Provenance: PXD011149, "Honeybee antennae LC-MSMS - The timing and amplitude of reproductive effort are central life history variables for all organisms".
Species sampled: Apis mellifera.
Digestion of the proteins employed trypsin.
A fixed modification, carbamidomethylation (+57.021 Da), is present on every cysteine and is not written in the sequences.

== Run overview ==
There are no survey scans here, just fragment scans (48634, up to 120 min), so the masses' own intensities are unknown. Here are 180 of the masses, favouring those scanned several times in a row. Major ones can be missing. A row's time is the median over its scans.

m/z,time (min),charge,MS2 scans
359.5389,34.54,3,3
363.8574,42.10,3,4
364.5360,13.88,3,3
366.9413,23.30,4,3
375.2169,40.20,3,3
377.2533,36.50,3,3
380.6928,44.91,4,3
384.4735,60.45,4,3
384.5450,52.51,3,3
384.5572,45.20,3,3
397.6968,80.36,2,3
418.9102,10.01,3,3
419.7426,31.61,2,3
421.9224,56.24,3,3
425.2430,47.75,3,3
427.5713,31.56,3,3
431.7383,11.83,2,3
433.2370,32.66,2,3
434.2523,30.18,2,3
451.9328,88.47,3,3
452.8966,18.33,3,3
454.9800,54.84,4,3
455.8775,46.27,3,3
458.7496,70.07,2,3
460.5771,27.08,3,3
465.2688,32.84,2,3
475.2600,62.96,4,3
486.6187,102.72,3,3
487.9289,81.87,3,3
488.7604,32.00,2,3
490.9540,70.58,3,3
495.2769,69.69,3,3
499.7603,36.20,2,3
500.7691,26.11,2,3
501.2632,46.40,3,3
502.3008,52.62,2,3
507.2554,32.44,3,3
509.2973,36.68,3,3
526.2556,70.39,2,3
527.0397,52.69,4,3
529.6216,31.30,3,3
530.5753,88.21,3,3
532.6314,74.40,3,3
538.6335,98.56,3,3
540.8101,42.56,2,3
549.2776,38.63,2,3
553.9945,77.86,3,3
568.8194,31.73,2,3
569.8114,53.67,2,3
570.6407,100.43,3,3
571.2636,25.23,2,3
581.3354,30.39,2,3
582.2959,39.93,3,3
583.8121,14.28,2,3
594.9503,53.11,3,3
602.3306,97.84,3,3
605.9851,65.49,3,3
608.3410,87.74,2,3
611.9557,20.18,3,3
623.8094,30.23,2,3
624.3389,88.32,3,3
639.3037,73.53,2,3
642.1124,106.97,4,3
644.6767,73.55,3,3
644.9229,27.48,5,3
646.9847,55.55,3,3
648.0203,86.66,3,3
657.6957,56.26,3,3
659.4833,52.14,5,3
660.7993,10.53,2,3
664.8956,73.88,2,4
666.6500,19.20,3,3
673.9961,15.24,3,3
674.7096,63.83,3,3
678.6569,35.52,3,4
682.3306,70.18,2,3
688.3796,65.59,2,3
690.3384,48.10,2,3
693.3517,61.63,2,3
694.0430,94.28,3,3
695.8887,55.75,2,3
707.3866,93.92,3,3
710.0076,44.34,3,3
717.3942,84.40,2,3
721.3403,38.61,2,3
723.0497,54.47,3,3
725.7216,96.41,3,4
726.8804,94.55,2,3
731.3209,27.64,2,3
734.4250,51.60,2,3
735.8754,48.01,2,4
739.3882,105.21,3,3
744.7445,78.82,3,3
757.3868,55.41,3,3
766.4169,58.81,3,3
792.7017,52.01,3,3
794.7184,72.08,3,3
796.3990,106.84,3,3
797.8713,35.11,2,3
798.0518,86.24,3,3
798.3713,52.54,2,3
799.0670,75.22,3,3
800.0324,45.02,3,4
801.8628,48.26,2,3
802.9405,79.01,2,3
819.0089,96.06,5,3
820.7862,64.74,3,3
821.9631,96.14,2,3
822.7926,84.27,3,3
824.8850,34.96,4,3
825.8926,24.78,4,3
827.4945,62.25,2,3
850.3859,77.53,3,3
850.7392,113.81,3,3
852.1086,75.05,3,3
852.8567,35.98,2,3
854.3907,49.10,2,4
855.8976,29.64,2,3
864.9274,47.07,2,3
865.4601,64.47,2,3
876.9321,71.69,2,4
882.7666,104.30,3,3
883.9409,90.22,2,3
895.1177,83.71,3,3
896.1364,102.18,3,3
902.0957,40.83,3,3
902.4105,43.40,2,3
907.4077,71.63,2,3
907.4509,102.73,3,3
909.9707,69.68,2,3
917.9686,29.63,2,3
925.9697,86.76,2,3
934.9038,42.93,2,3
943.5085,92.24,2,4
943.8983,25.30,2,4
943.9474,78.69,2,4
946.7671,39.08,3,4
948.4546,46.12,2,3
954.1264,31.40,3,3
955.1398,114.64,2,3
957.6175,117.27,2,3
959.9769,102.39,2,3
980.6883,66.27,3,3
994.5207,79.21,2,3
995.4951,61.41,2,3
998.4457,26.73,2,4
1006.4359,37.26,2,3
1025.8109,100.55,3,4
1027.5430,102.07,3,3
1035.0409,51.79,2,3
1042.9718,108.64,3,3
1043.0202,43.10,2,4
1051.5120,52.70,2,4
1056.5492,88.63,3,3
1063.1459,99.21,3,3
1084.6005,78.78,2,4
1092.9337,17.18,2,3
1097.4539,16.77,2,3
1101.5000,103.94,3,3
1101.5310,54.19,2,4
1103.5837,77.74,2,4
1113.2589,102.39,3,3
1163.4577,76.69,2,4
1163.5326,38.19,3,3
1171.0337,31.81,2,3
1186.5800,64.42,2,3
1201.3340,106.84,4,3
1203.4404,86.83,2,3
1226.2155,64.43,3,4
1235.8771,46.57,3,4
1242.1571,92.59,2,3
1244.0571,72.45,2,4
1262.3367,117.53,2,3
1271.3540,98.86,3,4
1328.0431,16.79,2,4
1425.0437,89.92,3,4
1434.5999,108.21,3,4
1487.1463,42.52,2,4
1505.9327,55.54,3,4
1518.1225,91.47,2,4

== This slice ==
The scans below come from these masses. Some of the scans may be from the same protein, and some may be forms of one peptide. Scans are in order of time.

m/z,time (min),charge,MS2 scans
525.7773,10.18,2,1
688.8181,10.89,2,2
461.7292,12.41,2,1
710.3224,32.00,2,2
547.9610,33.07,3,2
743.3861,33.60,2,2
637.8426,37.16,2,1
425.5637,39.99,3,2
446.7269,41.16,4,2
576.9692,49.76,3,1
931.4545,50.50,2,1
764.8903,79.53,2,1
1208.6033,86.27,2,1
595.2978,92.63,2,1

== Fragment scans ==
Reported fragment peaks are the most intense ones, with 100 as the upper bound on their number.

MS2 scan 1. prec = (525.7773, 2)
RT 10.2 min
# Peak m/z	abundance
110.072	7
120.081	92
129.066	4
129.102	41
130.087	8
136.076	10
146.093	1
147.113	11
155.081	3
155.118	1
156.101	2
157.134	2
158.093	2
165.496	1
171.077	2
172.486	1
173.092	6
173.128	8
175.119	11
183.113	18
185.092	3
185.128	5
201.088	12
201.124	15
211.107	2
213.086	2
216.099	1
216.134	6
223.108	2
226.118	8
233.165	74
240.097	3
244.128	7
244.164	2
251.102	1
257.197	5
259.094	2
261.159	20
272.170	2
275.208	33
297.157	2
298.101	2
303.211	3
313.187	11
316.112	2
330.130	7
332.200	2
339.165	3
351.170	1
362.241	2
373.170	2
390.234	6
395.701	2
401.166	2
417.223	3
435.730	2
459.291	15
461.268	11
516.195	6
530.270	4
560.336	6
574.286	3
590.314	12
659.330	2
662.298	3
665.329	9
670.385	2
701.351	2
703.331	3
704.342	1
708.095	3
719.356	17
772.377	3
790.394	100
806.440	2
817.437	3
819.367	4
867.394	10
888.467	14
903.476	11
Top candidate: FLAEEADKK, probability 99%
Fragment ions:
- imm. F, 120.081
- y1-H2O, 129.102
- y1-NH3, 130.087
- y1, 147.113
- internal LA-CO, 157.134
- internal AE-CO, 173.092
- internal LA, 185.128
- internal AE, 201.088
- internal DK-CO, 216.134
- a2, 233.165
- internal DK, 244.128
- y2-H2O, 257.197
- internal EE, 259.094
- b2, 261.159
- y2, 275.208
- internal EAD-H2O, 298.101
- internal EAD, 316.112
- internal AEE, 330.130
- b3, 332.200
- y3, 390.234
- y7++, 395.701
- internal AEEA, 401.166
- y4, 461.268
- y5, 590.314
- y6-H2O, 701.351
- y6, 719.356
- y7-H2O, 772.377
- y7, 790.394
- y8, 903.476
Likely interfering peptide: EVQQSLAEQTPSKK, charge 3, m/z 524.95; its peaks: y3 362.241, y4 459.291, y5 560.336, y7 817.437

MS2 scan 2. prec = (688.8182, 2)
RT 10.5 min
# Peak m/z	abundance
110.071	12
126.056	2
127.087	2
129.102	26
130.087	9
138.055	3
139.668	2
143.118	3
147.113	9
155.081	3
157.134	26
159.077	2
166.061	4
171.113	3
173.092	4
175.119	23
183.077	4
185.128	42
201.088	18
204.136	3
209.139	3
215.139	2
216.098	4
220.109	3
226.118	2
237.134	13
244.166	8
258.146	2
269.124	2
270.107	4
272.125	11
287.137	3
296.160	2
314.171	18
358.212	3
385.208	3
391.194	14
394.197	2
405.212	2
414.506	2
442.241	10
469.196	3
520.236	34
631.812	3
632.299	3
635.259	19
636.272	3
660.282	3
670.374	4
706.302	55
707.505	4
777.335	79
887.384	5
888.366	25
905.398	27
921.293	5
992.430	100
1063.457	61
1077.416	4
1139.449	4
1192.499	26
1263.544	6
Top candidate: LAEASQAADESER, probability 99%
Fragment ions:
- a2, 157.134
- internal AS, 159.077
- internal AE-CO, 173.092
- y1, 175.119
- internal AE-H2O, 183.077
- b2, 185.128
- internal AE, 201.088
- internal SQ, 216.098
- internal AEA, 272.125
- y2-NH3, 287.137
- b3-H2O, 296.160
- b3, 314.171
- b4, 385.208
- y3, 391.194
- y4, 520.236
- y5, 635.259
- y6, 706.302
- y7, 777.335
- y8-H2O, 887.384
- y8-NH3, 888.366
- y8, 905.398
- y9, 992.430
- y10, 1063.457
- y11, 1192.499
- y12, 1263.544

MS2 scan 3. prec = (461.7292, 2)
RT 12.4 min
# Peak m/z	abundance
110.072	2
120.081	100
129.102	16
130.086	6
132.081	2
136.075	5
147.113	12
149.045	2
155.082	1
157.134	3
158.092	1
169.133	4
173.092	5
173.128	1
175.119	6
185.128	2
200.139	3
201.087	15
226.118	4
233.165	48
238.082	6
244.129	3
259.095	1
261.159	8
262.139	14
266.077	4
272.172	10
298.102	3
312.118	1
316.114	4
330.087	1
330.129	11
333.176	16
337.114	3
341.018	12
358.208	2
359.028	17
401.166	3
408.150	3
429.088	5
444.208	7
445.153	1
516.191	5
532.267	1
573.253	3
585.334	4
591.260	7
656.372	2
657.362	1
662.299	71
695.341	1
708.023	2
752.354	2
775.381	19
Against scan 1, the neutral mass is about 128.10 Da lighter. The peaks in common include that scan's b2 and y1. Moved by the same mass: that scan's y3 to 262.139 (y2 here), y4 to 333.176 (y3 here), y6 to 591.260 (y5 here), y7 to 662.299 (y6 here), y8 to 775.381 (y7 here).
Top candidate: FLAEEADK, probability 99%
Fragment ions:
- imm. F, 120.081
- y1-H2O, 129.102
- y1-NH3, 130.086
- y1, 147.113
- internal LA-CO, 157.134
- internal AE-CO, 173.092
- internal LA, 185.128
- internal AE, 201.087
- a2, 233.165
- y2-H2O, 244.129
- b2, 261.159
- y2, 262.139
- internal EAD-H2O, 298.102
- internal AEE-H2O, 312.118
- internal EAD, 316.114
- internal AEE, 330.129
- y3, 333.176
- internal AEEA, 401.166
- y4-H2O, 444.208
- internal EEAD, 445.153
- y5-H2O, 573.253
- y5, 591.260
- y6, 662.299
- y7, 775.381

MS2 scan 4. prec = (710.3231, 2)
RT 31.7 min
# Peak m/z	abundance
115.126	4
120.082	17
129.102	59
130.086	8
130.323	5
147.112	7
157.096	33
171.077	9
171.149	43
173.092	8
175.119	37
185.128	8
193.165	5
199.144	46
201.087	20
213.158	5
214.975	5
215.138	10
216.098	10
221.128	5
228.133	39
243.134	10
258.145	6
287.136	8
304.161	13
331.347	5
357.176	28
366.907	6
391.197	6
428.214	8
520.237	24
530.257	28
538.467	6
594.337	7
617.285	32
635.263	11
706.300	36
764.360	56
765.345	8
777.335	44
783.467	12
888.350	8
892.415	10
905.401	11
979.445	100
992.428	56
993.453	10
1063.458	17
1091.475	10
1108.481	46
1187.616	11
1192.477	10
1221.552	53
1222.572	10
Against scan 2, this peptide measures about 43.01 Da heavier. Recurring here: that scan's y3, y4, y5, y6, y7, y8, y9 and y10. Shifted by that mass: that scan's b2 to 228.133, b3 to 357.176, b4 to 428.214.
Top candidate: [+43.0058]-LAEASQAADESER, probability 85%
Fragment ions:
- a1, 129.102
- b1, 157.096
- y1, 175.119
- b2, 228.133
- y2-NH3, 287.136
- y2, 304.161
- b3, 357.176
- y3, 391.197
- b4, 428.214
- y4, 520.237
- y5, 635.263
- y6, 706.300
- y7, 777.335
- y8, 905.401
- y9, 992.428
- y10, 1063.458

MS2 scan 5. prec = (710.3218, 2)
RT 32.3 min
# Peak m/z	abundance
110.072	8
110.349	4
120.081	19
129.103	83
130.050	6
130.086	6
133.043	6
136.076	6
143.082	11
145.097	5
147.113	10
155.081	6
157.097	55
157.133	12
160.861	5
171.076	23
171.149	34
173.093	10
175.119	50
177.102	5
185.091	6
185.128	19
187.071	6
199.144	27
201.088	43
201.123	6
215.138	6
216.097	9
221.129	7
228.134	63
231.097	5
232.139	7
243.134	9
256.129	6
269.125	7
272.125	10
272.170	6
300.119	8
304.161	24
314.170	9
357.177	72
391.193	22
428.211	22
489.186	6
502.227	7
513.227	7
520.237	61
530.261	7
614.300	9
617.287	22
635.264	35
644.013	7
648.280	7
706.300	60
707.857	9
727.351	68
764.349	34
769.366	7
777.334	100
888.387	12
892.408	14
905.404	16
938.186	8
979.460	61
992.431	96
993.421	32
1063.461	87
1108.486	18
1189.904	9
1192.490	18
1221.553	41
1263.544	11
Same precursor as scan 4. Recurring here: that scan's y3, y4, y5, y6, y7, y8, y9 and y10.
Top candidate: [+43.0058]-LAEASQAADESER, probability 90%
Fragment ions:
- a1, 129.103
- internal AA, 143.082
- b1, 157.097
- internal AE-CO, 173.093
- y1, 175.119
- internal AD, 187.071
- internal AE, 201.088
- internal SQ, 216.097
- b2, 228.134
- internal AEA, 272.125
- y2, 304.161
- b3, 357.177
- y3, 391.193
- b4, 428.211
- y4-H2O, 502.227
- y4, 520.237
- y5, 635.264
- y6, 706.300
- y7, 777.334
- y8, 905.404
- y9, 992.431
- y10, 1063.461
- y12, 1263.544

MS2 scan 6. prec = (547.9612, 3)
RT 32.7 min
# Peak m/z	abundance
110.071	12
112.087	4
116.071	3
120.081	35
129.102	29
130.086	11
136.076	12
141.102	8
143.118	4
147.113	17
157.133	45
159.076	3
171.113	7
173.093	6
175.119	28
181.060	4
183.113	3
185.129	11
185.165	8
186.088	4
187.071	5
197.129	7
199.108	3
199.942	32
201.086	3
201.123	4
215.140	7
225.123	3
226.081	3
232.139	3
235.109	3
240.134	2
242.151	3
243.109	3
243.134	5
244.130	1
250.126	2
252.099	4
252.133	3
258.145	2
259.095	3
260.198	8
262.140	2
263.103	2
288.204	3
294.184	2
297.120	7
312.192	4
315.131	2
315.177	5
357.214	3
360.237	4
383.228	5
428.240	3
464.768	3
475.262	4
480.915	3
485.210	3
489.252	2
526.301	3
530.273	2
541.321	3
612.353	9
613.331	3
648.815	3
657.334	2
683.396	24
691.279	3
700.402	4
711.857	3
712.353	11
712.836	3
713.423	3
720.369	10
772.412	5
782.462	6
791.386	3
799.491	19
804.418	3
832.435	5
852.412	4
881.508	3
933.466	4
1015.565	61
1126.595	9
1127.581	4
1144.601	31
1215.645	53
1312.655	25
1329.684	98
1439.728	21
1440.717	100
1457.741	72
Top candidate: ALQNAESEVAALNRR, probability 99%
Fragment ions:
- imm. R-NH3, 112.087
- internal VA-CO, 143.118
- a2, 157.133
- internal VA, 171.113
- internal AE-CO, 173.093
- y1, 175.119
- b2, 185.129
- internal NA, 186.088
- internal AE, 201.086
- internal LQ, 242.151
- internal QN, 243.109
- internal NAE-H2O, 297.120
- internal NAE, 315.131
- y3-NH3, 428.240
- y8++, 464.768
- y4-NH3, 541.321
- y5-NH3, 612.353
- y6-NH3, 683.396
- y13-H2O++, 720.369
- y7-NH3, 782.462
- y7, 799.491
- y9, 1015.565
- y10-H2O, 1126.595
- y10-NH3, 1127.581
- y10, 1144.601
- y11, 1215.645
- y12-NH3, 1312.655
- y12, 1329.684
- y13-H2O, 1439.728
- y13-NH3, 1440.717
- y13, 1457.741

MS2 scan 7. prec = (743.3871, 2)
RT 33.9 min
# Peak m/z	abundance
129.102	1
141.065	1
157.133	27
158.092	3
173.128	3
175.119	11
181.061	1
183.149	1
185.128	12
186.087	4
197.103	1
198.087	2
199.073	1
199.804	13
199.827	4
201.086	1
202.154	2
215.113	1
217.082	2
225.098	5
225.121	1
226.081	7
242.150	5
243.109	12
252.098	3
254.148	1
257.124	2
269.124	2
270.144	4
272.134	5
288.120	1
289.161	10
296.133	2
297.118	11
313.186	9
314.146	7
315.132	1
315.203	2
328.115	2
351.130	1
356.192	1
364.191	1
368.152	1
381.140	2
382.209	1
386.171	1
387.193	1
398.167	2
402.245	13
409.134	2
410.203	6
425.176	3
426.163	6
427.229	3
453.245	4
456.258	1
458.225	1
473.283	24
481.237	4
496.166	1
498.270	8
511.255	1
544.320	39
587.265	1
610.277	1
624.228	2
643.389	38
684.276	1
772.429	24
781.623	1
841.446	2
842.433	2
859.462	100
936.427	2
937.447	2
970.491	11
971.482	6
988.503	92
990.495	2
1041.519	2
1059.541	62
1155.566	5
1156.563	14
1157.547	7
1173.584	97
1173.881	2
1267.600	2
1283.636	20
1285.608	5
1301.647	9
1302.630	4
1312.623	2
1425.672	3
Relative to scan 6, the neutral mass is about 156.10 Da lighter. The peaks in common include scan 6's b2 and y1. Shifted by that mass: that scan's y7 to 643.389 (y6 here), y9 to 859.462 (y8 here), y10 to 988.503 (y9 here), y11 to 1059.541 (y10 here), y12 to 1173.584 (y11 here).
Top candidate: ALQNAESEVAALNR, probability 99%
Fragment ions:
- a2, 157.133
- y1-NH3, 158.092
- y1, 175.119
- b2, 185.128
- internal NA, 186.087
- internal ES-H2O, 199.073
- internal AE, 201.086
- internal QN-CO, 215.113
- internal ES, 217.082
- internal LQ, 242.150
- internal QN, 243.109
- y2-NH3, 272.134
- internal AES, 288.120
- y2, 289.161
- internal NAE-H2O, 297.118
- b3, 313.186
- internal QNA, 314.146
- internal NAE, 315.132
- internal LQN, 356.192
- y3, 402.245
- b4-NH3, 410.203
- b4, 427.229
- y4-NH3, 456.258
- y4, 473.283
- b5-NH3, 481.237
- b5, 498.270
- y5, 544.320
- b6-NH3, 610.277
- y6, 643.389
- y7, 772.429
- y8-H2O, 841.446
- y8-NH3, 842.433
- y8, 859.462
- y9-H2O, 970.491
- y9-NH3, 971.482
- y9, 988.503
- y10, 1059.541
- y11-H2O, 1155.566
- y11-NH3, 1156.563
- y11, 1173.584
- y12-H2O, 1283.636
- y12, 1301.647

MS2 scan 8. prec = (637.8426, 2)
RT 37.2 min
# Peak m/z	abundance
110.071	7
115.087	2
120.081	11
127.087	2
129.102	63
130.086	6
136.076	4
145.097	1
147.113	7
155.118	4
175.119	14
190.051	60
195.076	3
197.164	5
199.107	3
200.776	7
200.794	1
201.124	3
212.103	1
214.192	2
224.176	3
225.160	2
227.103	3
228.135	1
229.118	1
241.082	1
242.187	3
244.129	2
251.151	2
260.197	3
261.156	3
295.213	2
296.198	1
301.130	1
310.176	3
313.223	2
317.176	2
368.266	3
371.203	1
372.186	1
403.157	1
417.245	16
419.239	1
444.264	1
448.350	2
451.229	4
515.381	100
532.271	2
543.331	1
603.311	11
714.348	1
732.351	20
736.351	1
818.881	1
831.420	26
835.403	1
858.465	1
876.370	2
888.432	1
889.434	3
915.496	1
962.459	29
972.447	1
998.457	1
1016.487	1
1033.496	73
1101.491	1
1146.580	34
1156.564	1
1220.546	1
Top candidate: KLAMVEADLER, probability 99%
Fragment ions:
- y1, 175.119
- internal VE-CO, 201.124
- a2, 214.192
- b2-H2O, 224.176
- b2-NH3, 225.160
- internal VE, 229.118
- b2, 242.187
- b3-H2O, 295.213
- b3-NH3, 296.198
- b3, 313.223
- y3, 417.245
- b4, 444.264
- y4, 532.271
- b5, 543.331
- y5, 603.311
- y6-H2O, 714.348
- y6, 732.351
- y7, 831.420
- y8, 962.459
- y9, 1033.496
- y10, 1146.580

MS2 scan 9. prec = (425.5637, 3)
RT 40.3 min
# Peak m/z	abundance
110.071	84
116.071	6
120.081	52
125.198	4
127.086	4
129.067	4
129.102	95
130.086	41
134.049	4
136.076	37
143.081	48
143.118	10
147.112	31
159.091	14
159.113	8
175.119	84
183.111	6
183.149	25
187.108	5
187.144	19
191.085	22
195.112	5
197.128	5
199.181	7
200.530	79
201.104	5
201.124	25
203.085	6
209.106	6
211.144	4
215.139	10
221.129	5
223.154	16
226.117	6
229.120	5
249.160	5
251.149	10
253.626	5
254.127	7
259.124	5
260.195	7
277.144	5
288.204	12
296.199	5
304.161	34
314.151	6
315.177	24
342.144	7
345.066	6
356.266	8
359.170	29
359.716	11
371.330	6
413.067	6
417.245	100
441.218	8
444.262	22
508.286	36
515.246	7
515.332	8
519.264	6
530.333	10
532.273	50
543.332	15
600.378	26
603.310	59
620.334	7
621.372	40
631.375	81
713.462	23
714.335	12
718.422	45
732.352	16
Same neutral mass as scan 8, in a different charge state, but 3 min later. The peaks in common include that scan's b4, b5, y1, y3, y4, y5 and y6.
Top candidate: KLAMVEADLER, probability 99%
Fragment ions:
- y1, 175.119
- b3-NH3, 296.199
- y2, 304.161
- y3, 417.245
- b4, 444.262
- y4-NH3, 515.246
- y4, 532.273
- b5, 543.332
- y5, 603.310
- y6-H2O, 714.335
- y6, 732.352

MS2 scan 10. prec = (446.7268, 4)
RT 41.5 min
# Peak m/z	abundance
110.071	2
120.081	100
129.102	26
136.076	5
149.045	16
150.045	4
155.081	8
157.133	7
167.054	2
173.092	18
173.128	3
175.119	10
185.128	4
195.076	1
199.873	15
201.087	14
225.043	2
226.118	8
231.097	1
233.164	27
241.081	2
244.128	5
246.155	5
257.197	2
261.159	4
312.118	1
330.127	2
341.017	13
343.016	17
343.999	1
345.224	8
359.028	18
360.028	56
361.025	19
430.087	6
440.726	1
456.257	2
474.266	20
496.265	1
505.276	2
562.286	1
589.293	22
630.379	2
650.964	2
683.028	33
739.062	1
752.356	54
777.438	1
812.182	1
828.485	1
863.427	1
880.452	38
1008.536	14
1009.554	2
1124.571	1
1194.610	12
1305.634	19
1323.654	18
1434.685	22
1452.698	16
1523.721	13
Compared with scan 1, this peptide measures about 733.34 Da heavier. The peaks in common include scan 1's b2. Moved by the same mass: that scan's y1 to 880.452 (y7 here), y2 to 1008.536 (y8 here), y4 to 1194.610 (y10 here), y5 to 1323.654 (y11 here), y6 to 1452.698 (y12 here).
Top candidate: FLAEEADKKYDEVAR, probability 99%
Fragment ions:
- imm. F, 120.081
- imm. Y, 136.076
- internal LA-CO, 157.133
- internal AE-CO, 173.092
- y1, 175.119
- internal LA, 185.128
- internal AE, 201.087
- a2, 233.164
- internal DK, 244.128
- y2, 246.155
- internal KK, 257.197
- b2, 261.159
- internal AEE-H2O, 312.118
- internal AEE, 330.127
- y3, 345.224
- y7++, 440.726
- y4-H2O, 456.257
- y4, 474.266
- y8-NH3++, 496.265
- y9++, 562.286
- y5, 589.293
- y6, 752.356
- y7-NH3, 863.427
- y7, 880.452
- y8, 1008.536
- y10, 1194.610
- y11-H2O, 1305.634
- y11, 1323.654
- y12-H2O, 1434.685
- y12, 1452.698
- y13, 1523.721

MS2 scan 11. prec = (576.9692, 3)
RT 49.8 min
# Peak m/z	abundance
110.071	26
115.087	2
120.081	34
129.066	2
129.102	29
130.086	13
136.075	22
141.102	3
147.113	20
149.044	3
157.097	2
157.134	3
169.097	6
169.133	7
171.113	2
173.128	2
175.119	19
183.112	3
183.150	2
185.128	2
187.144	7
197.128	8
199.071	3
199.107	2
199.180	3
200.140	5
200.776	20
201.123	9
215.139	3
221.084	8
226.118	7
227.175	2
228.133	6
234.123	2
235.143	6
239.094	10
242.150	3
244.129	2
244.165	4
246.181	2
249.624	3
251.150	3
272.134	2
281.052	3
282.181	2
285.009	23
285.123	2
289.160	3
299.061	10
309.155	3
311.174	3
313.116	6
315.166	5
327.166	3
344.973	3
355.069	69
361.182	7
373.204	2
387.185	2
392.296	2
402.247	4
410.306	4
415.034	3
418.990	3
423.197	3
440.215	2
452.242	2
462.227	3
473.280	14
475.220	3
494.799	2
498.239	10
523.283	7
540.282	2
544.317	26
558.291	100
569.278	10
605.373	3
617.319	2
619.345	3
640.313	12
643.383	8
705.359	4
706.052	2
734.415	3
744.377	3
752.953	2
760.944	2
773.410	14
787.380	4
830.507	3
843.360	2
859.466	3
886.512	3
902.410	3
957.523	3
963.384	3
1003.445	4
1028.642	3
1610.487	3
Compared with scan 7, this peptide measures about 243.13 Da heavier. The peaks in common include that scan's y1, y2, y3, y4, y5, y6 and y8.
Top candidate: DKALQNAESEVAALNR, probability 90%
Fragment ions:
- y1, 175.119
- b2-H2O, 226.118
- b2, 244.129
- y2-NH3, 272.134
- y2, 289.160
- b3, 315.166
- b6-NH3++, 327.166
- y3, 402.247
- y4, 473.280
- y5, 544.317
- y6, 643.383
- y8, 859.466

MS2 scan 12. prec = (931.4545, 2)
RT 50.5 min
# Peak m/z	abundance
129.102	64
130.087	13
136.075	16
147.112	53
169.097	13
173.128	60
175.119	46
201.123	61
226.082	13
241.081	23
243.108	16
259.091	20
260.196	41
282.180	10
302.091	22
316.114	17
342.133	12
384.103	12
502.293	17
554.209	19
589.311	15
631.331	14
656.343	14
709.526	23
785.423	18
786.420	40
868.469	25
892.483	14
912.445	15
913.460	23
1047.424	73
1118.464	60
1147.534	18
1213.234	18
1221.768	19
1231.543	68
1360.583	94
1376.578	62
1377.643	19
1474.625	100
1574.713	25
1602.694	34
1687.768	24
Top candidate: SLADEERMDALENQLK, probability 99%
Fragment ions:
- y1-H2O, 129.102
- y1-NH3, 130.087
- y1, 147.112
- a2, 173.128
- b2, 201.123
- internal EE, 259.091
- y2, 260.196
- y4, 502.293
- y5, 631.331
- y8-NH3, 913.460
- b9, 1047.424
- b10, 1118.464
- b11, 1231.543
- b12, 1360.583
- b13, 1474.625
- b14, 1602.694

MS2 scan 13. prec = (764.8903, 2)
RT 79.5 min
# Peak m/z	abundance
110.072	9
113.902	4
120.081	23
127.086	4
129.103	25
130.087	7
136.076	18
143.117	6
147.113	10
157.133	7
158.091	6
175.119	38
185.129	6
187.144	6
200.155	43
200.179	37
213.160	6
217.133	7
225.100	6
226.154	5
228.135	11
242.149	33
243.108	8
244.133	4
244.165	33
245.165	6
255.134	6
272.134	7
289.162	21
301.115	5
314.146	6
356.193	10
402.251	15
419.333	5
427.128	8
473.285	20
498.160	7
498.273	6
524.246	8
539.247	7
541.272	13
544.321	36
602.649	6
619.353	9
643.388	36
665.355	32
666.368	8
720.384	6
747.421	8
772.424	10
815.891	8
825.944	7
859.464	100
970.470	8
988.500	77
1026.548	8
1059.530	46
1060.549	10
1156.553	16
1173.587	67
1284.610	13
Against scan 7, the neutral mass is about 43.01 Da heavier. The peaks in common include that scan's y4, y5, y6, y7, y8, y9, y10 and y11. Moved by the same mass: that scan's b2 to 228.135, b3 to 356.193, b5 to 541.272.
Top candidate: [+43.0058]-ALQNAESEVAALNR, probability 85%
Fragment ions:
- internal AL-CO, 157.133
- y1-NH3, 158.091
- y1, 175.119
- internal AL, 185.129
- b2, 228.135
- internal LQ, 242.149
- internal QN, 243.108
- y2-NH3, 272.134
- y2, 289.162
- internal QNA, 314.146
- b3, 356.193
- y3, 402.251
- y4, 473.285
- b5-NH3, 524.246
- b5, 541.272
- y5, 544.321
- y6, 643.388
- y7, 772.424
- y8, 859.464
- y9, 988.500
- y10, 1059.530
- y11-NH3, 1156.553
- y11, 1173.587
- y12-NH3, 1284.610

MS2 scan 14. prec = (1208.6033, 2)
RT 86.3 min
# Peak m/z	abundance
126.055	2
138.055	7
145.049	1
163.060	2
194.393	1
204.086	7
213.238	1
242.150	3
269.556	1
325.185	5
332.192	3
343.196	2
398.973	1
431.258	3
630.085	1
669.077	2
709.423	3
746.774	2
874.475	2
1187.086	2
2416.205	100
Top candidate: IQTIENELDQTQEALMQVNAK, probability 90%
Fragment ions:
- b2, 242.150
- b3-H2O, 325.185
- y3, 332.192
- b3, 343.196
- y4, 431.258
- y8, 874.475
- parent, 2416.205

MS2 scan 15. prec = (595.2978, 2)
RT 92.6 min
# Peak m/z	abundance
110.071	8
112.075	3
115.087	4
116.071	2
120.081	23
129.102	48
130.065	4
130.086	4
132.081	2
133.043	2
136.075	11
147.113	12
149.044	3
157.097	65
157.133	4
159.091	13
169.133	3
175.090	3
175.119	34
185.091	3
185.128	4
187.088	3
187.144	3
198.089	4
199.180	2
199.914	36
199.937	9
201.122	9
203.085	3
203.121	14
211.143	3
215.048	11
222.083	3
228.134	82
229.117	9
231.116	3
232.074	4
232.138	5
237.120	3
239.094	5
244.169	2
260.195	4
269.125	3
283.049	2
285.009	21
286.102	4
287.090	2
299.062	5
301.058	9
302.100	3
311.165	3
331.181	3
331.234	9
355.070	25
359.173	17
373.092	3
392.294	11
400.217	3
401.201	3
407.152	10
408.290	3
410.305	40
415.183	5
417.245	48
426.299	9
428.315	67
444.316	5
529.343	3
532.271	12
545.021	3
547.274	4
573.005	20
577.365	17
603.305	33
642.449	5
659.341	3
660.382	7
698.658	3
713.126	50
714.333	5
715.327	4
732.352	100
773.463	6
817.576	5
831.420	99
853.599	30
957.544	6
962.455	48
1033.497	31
Compared with scan 9, the neutral mass is about 85.09 Da lighter. Shared peaks include that scan's y1, y3, y4, y5 and y6. Moved by the same mass: that scan's b4 to 359.173 (b3 here).
Top candidate: [+43.0058]-LAMVEADLER, probability 90%
Fragment ions:
- a1, 129.102
- b1, 157.097
- internal AM-CO, 175.090
- y1, 175.119
- internal VE-CO, 201.122
- internal AM, 203.085
- internal MV-CO, 203.121
- b2, 228.134
- internal VE, 229.117
- internal MV, 231.116
- a3, 331.181
- b3, 359.173
- y3-NH3, 400.217
- internal VEAD, 415.183
- y3, 417.245
- y4, 532.271
- y5, 603.305
- y6-NH3, 715.327
- y6, 732.352
- y7, 831.420
- y8, 962.455
- y9, 1033.497

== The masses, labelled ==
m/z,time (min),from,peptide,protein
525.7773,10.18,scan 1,FLAEEADKK,Tropomyosin isoform X4 (A0A7M7MXF7)
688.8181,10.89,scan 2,LAEASQAADESER,Tropomyosin isoform X4 (A0A7M7MXF7)
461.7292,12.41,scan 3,FLAEEADK,Tropomyosin isoform X4 (A0A7M7MXF7)
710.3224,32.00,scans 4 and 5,[+43.0058]-LAEASQAADESER,Tropomyosin isoform X4 (A0A7M7MXF7)
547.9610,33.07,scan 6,ALQNAESEVAALNRR,Tropomyosin isoform X4 (A0A7M7MXF7)
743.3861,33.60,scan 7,ALQNAESEVAALNR,Tropomyosin isoform X4 (A0A7M7MXF7)
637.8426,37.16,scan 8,KLAMVEADLER,Tropomyosin isoform X4 (A0A7M7MXF7)
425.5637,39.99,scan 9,KLAMVEADLER,Tropomyosin isoform X4 (A0A7M7MXF7)
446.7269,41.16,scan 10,FLAEEADKKYDEVAR,Tropomyosin isoform X4 (A0A7M7MXF7)
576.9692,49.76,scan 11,DKALQNAESEVAALNR,Tropomyosin isoform X4 (A0A7M7MXF7)
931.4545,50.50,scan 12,SLADEERMDALENQLK,Tropomyosin isoform X4 (A0A7M7MXF7)
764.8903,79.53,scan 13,[+43.0058]-ALQNAESEVAALNR,Tropomyosin isoform X4 (A0A7M7MXF7)
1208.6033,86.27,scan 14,IQTIENELDQTQEALMQVNAK,Tropomyosin isoform X4 (A0A7M7MXF7)
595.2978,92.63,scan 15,[+43.0058]-LAMVEADLER,Tropomyosin isoform X4 (A0A7M7MXF7)

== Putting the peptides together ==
- Scans 1, 2, 3, 4, 5, 6, 7, 8, 9, 10, 11, 12, 13, 14 and 15: 11 peptides of Tropomyosin isoform X4 (LOC408583, A0A7M7MXF7). These scans cover residues 50-70, 75-91, 113-125, 134-149 and 153-178 of its 188 residues.